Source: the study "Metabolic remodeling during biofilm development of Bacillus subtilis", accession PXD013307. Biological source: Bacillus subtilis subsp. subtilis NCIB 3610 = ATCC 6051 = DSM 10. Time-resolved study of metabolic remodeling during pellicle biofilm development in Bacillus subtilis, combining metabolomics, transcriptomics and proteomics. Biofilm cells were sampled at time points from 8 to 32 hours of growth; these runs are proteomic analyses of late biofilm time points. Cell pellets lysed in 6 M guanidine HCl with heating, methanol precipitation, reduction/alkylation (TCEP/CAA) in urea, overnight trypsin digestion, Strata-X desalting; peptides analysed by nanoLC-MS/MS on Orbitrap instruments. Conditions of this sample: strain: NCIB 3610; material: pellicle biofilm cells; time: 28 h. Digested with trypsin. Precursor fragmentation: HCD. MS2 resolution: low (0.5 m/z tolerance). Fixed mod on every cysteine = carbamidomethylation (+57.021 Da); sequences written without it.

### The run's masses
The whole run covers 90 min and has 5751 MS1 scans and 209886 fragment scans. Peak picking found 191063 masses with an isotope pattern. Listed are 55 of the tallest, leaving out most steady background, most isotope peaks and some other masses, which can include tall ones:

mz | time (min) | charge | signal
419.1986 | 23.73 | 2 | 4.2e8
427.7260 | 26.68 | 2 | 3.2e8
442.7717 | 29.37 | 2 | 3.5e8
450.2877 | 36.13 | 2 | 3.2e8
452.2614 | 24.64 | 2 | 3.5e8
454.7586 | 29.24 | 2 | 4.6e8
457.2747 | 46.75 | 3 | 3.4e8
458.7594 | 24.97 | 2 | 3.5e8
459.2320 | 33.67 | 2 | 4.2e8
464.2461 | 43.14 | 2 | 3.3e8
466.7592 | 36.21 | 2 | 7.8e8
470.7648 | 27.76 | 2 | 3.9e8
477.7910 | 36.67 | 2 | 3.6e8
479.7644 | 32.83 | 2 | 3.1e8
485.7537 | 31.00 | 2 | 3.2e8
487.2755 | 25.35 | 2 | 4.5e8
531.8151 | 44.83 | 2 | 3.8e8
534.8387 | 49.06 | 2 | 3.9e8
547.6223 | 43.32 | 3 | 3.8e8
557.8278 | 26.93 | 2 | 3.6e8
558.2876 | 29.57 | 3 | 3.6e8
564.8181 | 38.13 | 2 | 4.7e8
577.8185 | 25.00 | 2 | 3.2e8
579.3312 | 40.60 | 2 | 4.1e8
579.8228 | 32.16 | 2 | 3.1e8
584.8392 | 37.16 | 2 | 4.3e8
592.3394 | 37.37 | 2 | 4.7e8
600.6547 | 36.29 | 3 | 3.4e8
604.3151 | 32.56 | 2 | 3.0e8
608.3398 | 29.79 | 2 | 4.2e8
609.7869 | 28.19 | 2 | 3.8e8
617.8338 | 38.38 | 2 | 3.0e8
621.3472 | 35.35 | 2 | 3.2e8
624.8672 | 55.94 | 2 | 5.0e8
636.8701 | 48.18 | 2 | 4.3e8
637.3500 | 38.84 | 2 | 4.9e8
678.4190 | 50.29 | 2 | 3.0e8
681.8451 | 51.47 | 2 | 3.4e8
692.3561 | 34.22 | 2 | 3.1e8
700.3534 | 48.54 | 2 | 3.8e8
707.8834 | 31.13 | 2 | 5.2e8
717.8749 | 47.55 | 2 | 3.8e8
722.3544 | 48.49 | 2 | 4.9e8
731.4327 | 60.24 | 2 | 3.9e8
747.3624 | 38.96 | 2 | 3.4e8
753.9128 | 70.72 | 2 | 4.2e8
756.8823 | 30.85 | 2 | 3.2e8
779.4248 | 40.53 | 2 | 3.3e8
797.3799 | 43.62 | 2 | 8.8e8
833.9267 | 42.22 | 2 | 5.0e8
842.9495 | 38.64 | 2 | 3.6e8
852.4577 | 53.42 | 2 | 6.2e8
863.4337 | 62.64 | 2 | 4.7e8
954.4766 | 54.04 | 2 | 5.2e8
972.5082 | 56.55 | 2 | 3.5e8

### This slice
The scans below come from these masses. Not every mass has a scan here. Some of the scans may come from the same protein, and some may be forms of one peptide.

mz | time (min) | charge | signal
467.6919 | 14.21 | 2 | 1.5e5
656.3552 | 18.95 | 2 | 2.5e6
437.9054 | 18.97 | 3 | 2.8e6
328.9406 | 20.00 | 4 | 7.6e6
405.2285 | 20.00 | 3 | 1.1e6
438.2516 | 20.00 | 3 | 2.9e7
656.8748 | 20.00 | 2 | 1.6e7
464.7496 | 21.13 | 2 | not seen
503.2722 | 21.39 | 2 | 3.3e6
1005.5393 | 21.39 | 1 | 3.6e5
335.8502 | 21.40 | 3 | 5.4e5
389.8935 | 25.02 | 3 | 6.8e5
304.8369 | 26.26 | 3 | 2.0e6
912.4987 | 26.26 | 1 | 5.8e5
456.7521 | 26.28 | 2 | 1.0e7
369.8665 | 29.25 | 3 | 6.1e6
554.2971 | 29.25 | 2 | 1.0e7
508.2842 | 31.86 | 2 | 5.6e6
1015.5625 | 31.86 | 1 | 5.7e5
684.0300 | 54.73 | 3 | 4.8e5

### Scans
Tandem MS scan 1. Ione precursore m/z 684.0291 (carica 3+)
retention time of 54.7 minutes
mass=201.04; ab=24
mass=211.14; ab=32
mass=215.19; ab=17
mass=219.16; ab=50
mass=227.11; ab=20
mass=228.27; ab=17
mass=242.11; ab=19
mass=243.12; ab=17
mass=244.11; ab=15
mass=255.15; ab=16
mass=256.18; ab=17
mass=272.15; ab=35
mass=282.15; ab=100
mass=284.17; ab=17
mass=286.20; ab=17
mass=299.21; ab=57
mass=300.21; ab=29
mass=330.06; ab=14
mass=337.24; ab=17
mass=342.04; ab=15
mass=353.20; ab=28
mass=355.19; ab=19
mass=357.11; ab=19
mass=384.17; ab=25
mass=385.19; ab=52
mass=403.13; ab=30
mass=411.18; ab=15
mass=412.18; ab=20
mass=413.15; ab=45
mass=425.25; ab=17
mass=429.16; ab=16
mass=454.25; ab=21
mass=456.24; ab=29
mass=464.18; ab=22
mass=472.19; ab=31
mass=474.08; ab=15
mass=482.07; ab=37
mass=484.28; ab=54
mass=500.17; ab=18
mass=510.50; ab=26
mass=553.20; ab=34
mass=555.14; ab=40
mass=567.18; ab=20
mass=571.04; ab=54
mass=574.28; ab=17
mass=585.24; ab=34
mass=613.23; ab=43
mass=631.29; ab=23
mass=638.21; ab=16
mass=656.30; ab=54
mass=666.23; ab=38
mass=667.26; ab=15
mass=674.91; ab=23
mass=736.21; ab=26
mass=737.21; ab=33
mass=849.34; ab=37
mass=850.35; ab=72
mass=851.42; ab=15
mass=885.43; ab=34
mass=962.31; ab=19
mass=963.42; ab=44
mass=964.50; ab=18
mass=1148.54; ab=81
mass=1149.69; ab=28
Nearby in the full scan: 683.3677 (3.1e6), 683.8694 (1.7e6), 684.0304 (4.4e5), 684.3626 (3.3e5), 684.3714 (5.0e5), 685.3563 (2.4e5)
Fragment assignments: none
Likeliest peptide: no reliable match

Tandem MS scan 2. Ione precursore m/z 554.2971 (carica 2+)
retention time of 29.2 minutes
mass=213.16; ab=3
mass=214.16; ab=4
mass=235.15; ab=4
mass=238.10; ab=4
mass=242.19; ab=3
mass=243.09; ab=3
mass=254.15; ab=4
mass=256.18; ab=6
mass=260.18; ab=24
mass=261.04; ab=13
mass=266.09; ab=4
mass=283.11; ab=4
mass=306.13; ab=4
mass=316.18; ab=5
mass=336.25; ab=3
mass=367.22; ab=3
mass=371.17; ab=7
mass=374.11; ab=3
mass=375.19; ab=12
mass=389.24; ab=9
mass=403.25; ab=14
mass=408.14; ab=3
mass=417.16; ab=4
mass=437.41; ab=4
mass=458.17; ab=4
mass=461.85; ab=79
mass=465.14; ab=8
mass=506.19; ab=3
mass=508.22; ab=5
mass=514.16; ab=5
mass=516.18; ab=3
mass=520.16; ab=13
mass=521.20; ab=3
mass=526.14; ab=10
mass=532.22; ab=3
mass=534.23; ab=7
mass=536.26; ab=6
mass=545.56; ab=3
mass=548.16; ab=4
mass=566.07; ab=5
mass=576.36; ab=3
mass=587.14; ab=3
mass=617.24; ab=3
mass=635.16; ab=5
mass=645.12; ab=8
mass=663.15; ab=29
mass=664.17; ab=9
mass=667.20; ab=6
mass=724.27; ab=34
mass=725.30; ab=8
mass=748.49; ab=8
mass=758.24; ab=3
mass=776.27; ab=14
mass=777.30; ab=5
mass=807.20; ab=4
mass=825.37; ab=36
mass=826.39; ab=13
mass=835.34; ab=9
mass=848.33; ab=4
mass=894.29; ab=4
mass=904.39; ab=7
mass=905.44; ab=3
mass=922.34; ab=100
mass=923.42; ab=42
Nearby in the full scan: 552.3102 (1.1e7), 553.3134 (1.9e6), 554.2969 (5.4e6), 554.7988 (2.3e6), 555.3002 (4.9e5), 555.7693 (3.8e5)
Fragment assignments: y2 (260.18) | y3 (389.24) | y4 (520.16) | y5 (667.20) | y6 (724.27) | y7 (825.37) | y8 (922.34) | y8^2+ (461.85) | y9^2+ (526.14) | b3 (283.11) | b8 (848.33) | y2-18 (242.19) | y3-18 (371.17) | y8-18 (904.39) | b3-17 (266.09) | y4 13C (521.20) | y6 13C (725.30) | y7 13C (826.39) | y8 13C (923.42)
Likeliest peptide: GKPTGFMEIK
Certainty: 99%
Source protein: Glutamate synthase [NADPH] small chain (gltB, O34399)

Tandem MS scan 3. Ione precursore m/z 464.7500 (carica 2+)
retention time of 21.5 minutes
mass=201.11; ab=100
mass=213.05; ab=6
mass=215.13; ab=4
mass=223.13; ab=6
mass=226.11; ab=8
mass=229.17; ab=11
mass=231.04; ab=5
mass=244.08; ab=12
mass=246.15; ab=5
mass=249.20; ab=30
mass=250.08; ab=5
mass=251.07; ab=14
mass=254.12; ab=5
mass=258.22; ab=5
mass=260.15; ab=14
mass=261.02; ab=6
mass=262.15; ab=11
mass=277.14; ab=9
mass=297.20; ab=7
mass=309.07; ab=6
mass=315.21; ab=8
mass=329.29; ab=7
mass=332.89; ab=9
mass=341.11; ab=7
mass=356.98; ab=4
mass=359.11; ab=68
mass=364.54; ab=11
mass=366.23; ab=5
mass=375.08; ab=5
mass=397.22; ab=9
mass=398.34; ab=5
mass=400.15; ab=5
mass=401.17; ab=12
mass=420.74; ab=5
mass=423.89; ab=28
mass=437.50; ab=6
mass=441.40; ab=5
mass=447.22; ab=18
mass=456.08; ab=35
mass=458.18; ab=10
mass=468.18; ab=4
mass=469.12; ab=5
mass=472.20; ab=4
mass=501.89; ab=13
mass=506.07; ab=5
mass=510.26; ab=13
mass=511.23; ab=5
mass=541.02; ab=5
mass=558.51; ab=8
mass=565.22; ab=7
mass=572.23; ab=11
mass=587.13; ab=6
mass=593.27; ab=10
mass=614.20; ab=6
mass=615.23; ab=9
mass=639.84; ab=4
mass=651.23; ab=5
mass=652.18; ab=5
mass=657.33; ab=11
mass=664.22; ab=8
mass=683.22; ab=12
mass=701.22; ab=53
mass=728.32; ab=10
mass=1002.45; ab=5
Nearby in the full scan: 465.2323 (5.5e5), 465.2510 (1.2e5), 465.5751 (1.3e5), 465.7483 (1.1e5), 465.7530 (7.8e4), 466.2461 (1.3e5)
Fragment assignments: y2 (260.15) | y3 (397.22) | y4 (510.26) | y5 (657.33) | y5^2+ (329.29) | y6 (728.32) | y7^2+ (400.15) | b2 (201.11) | b3-18 (254.12) | b4-18 (401.17) | b6-18 (651.23) | a3 (244.08) | parent-18^2+ (456.08) | y4 13C (511.23)
Likeliest peptide: EAAM[+15.9949]LHIK
Certainty: 99%
Source protein: Uncharacterized protein YczJ (yczJ, O31484)

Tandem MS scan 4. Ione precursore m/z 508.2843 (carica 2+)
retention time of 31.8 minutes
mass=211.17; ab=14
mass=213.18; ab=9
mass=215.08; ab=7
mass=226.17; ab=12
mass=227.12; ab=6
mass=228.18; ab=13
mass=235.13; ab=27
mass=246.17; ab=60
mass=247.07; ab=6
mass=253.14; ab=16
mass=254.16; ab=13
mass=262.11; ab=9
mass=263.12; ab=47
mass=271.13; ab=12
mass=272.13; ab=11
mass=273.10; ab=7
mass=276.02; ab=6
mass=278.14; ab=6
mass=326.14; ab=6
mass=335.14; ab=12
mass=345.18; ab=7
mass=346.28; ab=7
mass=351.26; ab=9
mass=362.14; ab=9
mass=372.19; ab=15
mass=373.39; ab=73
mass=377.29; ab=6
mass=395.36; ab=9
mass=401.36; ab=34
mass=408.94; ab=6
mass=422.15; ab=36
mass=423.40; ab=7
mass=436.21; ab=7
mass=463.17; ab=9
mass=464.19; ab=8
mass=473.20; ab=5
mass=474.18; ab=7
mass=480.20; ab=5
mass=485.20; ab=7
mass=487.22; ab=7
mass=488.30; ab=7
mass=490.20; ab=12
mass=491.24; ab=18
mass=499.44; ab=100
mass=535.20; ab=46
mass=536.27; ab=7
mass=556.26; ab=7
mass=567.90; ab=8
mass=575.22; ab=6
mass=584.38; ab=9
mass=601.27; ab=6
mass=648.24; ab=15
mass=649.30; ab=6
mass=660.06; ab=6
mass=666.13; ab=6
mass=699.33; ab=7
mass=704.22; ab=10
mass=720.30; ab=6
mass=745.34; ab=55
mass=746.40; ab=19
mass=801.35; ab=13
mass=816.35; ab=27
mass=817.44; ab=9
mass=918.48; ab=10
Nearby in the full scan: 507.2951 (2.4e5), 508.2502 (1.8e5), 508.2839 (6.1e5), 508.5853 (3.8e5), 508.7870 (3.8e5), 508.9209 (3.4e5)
Fragment assignments: y2 (278.14) | y3 (335.14) | y4 (422.15) | y5 (535.20) | y6 (648.24) | y7 (745.34) | y7^2+ (373.39) | y8 (816.35) | b3 (271.13) | b3-18 (253.14) | b5-18 (463.17) | b8-18 (720.30) | parent-18^2+ (499.44) | y5 13C (536.27) | y6 13C (649.30) | y7 13C (746.40) | y8 13C (817.44)
Likeliest peptide: QAAPIISGMK
Certainty: 99%
Source protein: Uncharacterized protein YczJ (yczJ, O31484)

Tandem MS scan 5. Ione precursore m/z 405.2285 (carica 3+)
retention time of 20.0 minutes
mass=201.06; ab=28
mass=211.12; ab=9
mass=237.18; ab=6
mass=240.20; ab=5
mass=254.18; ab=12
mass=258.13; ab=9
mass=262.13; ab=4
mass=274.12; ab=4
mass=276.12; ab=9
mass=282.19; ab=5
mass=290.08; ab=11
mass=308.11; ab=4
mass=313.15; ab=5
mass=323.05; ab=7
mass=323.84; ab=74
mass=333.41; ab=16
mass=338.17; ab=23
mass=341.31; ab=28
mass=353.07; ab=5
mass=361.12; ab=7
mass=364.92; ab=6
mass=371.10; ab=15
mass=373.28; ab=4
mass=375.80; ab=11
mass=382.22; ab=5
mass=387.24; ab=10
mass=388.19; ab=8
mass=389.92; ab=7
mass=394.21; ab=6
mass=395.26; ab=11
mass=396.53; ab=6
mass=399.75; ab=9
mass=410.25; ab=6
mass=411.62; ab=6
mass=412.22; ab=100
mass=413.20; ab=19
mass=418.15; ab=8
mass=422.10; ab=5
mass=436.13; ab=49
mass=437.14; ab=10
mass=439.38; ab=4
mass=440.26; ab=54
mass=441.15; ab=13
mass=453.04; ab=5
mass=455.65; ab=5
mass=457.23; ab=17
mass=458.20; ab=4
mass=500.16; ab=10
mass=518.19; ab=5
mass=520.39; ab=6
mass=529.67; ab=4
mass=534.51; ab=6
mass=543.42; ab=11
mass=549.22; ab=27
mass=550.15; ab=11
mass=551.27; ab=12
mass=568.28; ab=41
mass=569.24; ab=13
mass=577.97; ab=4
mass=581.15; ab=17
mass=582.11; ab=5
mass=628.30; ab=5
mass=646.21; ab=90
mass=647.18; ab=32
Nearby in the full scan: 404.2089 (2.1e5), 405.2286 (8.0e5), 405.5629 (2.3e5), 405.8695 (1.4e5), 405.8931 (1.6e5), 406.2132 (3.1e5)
Fragment assignments: y2 (276.12) | y3 (436.13) | y4 (549.22) | y5 (646.21) | y5^2+ (323.84) | b2 (254.18) | b4 (440.26) | b5 (568.28) | b6^2+ (333.41) | y2-18 (258.13) | y3-18 (418.15) | a3 (313.15) | a4 (412.22) | b4 13C (441.15) | y4 13C (550.15) | b5 13C (569.24) | y5 13C (647.18)
Likeliest peptide: RPSVKPICEK
Certainty: 99%
Source protein: Large ribosomal subunit protein bL36 (rpmJ, P20278)

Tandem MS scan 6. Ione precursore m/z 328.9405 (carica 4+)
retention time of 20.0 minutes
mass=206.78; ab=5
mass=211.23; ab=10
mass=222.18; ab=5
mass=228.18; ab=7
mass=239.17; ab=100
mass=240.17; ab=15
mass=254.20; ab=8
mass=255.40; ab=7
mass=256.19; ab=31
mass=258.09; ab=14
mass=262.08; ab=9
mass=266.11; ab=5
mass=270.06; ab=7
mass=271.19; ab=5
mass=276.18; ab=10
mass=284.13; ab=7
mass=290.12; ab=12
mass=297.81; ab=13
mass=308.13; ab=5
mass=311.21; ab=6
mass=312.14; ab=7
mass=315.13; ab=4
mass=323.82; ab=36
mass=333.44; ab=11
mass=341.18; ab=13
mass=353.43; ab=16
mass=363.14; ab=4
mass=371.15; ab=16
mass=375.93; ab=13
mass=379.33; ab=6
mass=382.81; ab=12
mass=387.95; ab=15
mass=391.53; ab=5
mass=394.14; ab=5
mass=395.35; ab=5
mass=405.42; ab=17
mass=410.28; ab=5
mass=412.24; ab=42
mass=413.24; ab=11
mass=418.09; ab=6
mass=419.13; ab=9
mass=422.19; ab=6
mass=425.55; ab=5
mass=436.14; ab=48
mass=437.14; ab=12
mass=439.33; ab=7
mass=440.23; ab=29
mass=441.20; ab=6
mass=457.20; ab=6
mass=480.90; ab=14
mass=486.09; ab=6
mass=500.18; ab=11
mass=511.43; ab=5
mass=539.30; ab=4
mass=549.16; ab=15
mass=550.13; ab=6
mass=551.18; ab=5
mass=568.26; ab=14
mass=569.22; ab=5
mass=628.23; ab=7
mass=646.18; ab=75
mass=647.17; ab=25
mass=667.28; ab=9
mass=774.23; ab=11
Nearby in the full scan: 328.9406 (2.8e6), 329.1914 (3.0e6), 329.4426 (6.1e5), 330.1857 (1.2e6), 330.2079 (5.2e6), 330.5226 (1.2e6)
Relative to scan 5, the neutral mass is about 99.07 Da heavier. The two peak together, so the shorter may have broken off the longer in the ion source. Recurring here: scan 5's y2, y3, y4, y5 and y5^2+. Shifted by that mass, divided by the ion's charge: scan 5's b4 to 539.30 (b5 here), b5 to 667.28 (b6 here), b6^2+ to 382.81 (b7^2+ here).
Fragment assignments: y2 (276.18) | y3 (436.14) | y4 (549.16) | y5 (646.18) | y5^2+ (323.82) | y6 (774.23) | y6^2+ (387.95) | y8^2+ (480.90) | y10^3+ (405.42) | b2 (256.19) | b4 (440.23) | b5 (539.30) | b6 (667.28) | b7^2+ (382.81) | b8^2+ (439.33) | y2-18 (258.09) | y3-18 (418.09) | y3-17 (419.13) | b2-17 (239.17) | b4-18 (422.19) | a2 (228.18) | a4 (412.24) | y9^3+ or b3 (353.43) | b4 13C (441.20) | y4 13C (550.13) | y5 13C (647.17)
Likeliest peptide: VRPSVKPICEK
Certainty: 99%
Source protein: Large ribosomal subunit protein bL36 (rpmJ, P20278)

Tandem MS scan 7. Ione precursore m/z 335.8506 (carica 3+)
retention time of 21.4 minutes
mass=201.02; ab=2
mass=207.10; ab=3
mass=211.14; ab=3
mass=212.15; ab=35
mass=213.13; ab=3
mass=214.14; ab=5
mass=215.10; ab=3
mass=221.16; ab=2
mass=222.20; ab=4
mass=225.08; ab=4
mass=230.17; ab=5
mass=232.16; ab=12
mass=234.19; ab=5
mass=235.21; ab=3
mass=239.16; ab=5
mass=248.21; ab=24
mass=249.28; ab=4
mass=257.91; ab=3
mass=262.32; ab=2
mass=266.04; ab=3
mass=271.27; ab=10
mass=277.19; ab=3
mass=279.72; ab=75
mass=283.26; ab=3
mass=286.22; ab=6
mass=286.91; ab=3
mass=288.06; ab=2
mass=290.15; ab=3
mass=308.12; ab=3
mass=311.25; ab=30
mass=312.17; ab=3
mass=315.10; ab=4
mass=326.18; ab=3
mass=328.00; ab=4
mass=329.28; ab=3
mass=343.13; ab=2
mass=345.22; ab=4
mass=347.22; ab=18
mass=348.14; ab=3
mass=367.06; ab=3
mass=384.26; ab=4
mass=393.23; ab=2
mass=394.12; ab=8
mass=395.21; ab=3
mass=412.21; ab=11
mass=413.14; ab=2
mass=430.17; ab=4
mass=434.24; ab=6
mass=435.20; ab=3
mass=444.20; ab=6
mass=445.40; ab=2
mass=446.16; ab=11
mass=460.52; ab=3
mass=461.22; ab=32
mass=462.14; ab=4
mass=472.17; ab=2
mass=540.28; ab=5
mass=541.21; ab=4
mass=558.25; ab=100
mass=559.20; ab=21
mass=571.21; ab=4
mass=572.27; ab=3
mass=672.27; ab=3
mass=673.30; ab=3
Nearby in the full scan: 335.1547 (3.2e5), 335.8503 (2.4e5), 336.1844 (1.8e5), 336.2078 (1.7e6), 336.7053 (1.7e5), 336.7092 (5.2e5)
Fragment assignments: y2 (234.19) | y3 (347.22) | y4 (434.24) | y6 (672.27) | b2 (221.16)
Likeliest peptide: GYITHSLSK
Certainty: 90%
Source protein: Uncharacterized protein YczJ (yczJ, O31484)

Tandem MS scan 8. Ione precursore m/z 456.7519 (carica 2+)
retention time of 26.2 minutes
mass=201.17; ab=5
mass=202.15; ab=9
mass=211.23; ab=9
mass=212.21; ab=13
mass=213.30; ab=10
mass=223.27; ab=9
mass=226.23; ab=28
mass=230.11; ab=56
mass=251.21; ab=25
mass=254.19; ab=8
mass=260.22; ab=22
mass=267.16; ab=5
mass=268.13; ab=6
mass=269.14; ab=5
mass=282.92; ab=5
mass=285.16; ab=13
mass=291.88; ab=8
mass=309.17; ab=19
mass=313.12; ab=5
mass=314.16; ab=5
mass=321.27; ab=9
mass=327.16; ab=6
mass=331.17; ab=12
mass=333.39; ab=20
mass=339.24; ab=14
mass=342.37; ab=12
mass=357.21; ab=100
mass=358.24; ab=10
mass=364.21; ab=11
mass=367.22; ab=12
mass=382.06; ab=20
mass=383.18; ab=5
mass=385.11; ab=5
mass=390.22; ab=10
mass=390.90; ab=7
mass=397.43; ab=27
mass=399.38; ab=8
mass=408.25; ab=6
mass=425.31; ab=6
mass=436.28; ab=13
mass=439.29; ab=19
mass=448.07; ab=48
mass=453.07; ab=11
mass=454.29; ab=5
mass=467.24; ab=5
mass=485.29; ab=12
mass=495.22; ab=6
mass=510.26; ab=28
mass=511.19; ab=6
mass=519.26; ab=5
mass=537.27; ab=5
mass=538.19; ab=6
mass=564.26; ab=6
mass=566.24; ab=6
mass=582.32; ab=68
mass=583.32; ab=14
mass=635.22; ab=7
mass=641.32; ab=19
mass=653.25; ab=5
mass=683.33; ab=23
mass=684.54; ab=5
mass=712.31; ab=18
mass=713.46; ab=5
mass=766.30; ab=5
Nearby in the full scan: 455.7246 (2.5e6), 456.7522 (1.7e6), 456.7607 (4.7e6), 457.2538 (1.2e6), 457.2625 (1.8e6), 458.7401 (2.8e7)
Compared with scan 3, this peptide measures about 16.00 Da lighter. The peaks in common include scan 3's b2, y2, y3 and y4. Moved by the same mass, divided by the ion's charge: scan 3's y5 to 641.32, y5^2+ to 321.27, y6 to 712.31.
Fragment assignments: y2 (260.22) | y3 (397.43) | y4 (510.26) | y5 (641.32) | y5^2+ (321.27) | y6 (712.31) | y6^2+ (357.21) | b2 (201.17) | b6 (653.25) | b3-18 (254.19) | b4-18 (385.11) | b6-18 (635.22) | parent-18^2+ (448.07) | y4 13C (511.19) | y6 13C (713.46)
Likeliest peptide: EAAMLHIK
Certainty: 99%
Source protein: Uncharacterized protein YczJ (yczJ, O31484)

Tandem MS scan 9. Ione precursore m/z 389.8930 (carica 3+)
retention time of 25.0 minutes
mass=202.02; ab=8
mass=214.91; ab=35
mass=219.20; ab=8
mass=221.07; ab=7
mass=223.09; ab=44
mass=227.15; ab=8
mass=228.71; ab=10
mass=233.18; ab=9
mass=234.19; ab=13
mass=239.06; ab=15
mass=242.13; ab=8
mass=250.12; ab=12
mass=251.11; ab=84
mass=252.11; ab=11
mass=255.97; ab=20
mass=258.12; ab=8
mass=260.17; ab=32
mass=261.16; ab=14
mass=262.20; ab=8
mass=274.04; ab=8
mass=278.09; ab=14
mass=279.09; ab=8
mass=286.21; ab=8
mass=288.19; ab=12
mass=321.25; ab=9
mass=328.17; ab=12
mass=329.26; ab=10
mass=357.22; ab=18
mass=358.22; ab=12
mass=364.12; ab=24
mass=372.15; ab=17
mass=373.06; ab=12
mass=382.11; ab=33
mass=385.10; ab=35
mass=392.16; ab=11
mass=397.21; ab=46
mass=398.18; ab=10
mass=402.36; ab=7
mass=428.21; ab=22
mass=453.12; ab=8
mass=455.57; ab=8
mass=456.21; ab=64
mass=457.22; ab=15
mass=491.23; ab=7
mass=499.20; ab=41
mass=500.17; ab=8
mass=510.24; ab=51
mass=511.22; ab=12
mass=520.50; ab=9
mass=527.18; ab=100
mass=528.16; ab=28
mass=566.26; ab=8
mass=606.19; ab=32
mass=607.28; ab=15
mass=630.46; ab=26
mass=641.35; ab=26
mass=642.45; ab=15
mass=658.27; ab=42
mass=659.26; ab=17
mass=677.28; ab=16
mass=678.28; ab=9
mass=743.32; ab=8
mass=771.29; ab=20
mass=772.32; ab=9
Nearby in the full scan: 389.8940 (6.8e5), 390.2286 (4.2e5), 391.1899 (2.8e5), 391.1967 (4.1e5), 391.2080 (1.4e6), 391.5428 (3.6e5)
Against scan 8, the neutral mass is about 255.17 Da heavier. Recurring here: scan 8's y2, y3, y4 and y5. Shifted by that mass: that scan's b2 to 456.21 (b4 here).
Fragment assignments: y2 (260.17) | y3 (397.21) | y4 (510.24) | y5 (641.35) | y7^2+ (392.16) | b3 (385.10) | b4 (456.21) | b4^2+ (228.71) | b5 (527.18) | b6 (658.27) | b7 (771.29) | y2-18 (242.13) | b2-17 (239.06) | a4 (428.21) | y3 13C (398.18) | b4 13C (457.22) | b5 13C (528.16) | b6 13C (659.26) | b7 13C (772.32)
Likeliest peptide: VREAAMLHIK
Certainty: 99%
Source protein: Uncharacterized protein YczJ (yczJ, O31484)

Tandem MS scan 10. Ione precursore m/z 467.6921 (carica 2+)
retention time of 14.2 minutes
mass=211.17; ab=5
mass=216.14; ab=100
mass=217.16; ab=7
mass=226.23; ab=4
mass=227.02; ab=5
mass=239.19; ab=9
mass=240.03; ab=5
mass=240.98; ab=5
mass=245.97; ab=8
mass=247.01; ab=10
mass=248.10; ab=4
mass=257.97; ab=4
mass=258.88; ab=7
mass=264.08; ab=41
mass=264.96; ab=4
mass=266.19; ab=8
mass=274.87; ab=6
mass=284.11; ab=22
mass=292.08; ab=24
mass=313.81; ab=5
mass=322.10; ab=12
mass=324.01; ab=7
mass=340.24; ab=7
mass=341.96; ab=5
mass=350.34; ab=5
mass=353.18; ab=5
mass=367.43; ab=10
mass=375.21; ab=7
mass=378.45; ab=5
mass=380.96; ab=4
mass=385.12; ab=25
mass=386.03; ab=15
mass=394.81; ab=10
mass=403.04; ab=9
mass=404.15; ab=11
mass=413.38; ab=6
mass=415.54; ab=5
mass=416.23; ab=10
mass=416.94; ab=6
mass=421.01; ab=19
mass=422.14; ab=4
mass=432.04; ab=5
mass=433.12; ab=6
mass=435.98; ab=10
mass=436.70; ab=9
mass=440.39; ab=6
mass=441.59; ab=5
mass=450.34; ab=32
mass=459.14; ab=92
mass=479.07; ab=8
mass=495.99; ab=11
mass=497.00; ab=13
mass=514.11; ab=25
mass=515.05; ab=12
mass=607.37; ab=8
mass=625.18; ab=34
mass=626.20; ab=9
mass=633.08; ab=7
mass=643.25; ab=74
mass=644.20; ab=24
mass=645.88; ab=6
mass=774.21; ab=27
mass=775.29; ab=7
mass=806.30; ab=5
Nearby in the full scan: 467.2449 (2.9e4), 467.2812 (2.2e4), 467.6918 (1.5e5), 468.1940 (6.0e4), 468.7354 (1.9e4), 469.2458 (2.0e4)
Fragment assignments: y2 (284.11) | y3 (385.12) | y4 (514.11) | y5 (643.25) | y5^2+ (322.10) | y6 (774.21) | b2 (292.08) | b3 (421.01) | b3-18 (403.04) | b5-18 (633.08) | a2 (264.08) | parent-18^2+ (459.14) | b3 13C (422.14) | y5 13C (644.20) | y6 13C (775.29)
Likeliest peptide: CMEETHK
Certainty: 99%
Source protein: Uncharacterized protein YczJ (yczJ, O31484)

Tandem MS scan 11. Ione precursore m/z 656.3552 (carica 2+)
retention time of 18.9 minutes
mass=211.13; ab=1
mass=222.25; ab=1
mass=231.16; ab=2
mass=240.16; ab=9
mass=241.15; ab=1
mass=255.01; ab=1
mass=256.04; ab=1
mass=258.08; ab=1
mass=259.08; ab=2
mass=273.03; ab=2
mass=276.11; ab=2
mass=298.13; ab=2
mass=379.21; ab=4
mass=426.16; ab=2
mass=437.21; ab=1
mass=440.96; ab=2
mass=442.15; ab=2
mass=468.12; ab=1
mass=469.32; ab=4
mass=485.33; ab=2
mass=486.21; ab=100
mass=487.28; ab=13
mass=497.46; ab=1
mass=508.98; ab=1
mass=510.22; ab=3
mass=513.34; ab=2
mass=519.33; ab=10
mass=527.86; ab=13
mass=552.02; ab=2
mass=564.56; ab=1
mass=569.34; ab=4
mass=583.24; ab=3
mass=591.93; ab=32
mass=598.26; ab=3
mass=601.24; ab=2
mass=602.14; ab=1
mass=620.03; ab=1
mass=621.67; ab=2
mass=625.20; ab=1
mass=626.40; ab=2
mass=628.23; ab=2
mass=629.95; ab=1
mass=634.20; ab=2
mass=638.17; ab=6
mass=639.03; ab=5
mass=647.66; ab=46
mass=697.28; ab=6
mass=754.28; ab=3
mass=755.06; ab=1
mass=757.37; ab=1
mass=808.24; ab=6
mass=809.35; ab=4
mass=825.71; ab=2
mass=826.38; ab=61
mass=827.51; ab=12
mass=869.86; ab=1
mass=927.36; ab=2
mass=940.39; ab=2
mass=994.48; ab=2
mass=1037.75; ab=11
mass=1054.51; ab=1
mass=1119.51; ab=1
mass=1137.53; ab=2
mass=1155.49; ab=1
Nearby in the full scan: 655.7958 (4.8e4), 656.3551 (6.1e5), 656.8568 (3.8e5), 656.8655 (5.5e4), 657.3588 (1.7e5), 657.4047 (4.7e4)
Fragment assignments: y2 (276.11) | y4 (486.21) | y5 (601.24) | y6^2+ (379.21) | y9^2+ (527.86) | y10^2+ (591.93) | b7 (826.38) | b10 (1137.53) | b10^2+ (569.34) | y2-17 (259.08) | y4-17 (469.32) | y5-18 (583.24) | y8-17 (940.39) | b2-18 (240.16) | b7-18 (808.24) | parent-18^2+ (647.66) | y4 13C (487.28) | y5 13C (602.14) | b7 13C (827.51)
Likeliest peptide: EKPAERDPLTR
Certainty: 99%
Source protein: Glutamate synthase [NADPH] small chain (gltB, O34399)

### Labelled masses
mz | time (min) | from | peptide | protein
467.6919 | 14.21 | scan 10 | CMEETHK | yczJ
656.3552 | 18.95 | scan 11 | EKPAERDPLTR | gltB
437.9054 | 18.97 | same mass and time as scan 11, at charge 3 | EKPAERDPLTR | gltB
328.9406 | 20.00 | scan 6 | VRPSVKPICEK | rpmJ
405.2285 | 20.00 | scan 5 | RPSVKPICEK | rpmJ
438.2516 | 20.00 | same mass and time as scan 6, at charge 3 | VRPSVKPICEK | rpmJ
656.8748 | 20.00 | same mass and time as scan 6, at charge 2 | VRPSVKPICEK | rpmJ
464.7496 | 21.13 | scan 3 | EAAM[+15.9949]LHIK | yczJ
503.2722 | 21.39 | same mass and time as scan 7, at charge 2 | GYITHSLSK | yczJ
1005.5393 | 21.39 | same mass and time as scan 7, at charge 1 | GYITHSLSK | yczJ
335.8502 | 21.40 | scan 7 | GYITHSLSK | yczJ
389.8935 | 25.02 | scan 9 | VREAAMLHIK | yczJ
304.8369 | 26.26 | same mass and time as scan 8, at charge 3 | EAAMLHIK | yczJ
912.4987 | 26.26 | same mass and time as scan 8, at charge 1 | EAAMLHIK | yczJ
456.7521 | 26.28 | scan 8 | EAAMLHIK | yczJ
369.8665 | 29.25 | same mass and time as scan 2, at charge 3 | GKPTGFMEIK | gltB
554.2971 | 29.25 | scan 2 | GKPTGFMEIK | gltB
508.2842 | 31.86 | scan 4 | QAAPIISGMK | yczJ
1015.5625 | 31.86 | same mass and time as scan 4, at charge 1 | QAAPIISGMK | yczJ
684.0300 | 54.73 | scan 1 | unknown | -

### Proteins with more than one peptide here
- Scans 2 and 11: 2 peptides of Glutamate synthase [NADPH] small chain (gltB, O34399). These scans cover residues 2-11 and 13-23 of its 493 residues.
- Scans 3, 4, 7, 8, 9 and 10: 5 peptides of Uncharacterized protein YczJ (yczJ, O31484). These scans cover residues 2-11 and 24-49 of its 95 residues.
- Scans 5 and 6: 2 peptides of Large ribosomal subunit protein bL36 (rpmJ, P20278). These scans cover residues 3-13 of its 37 residues.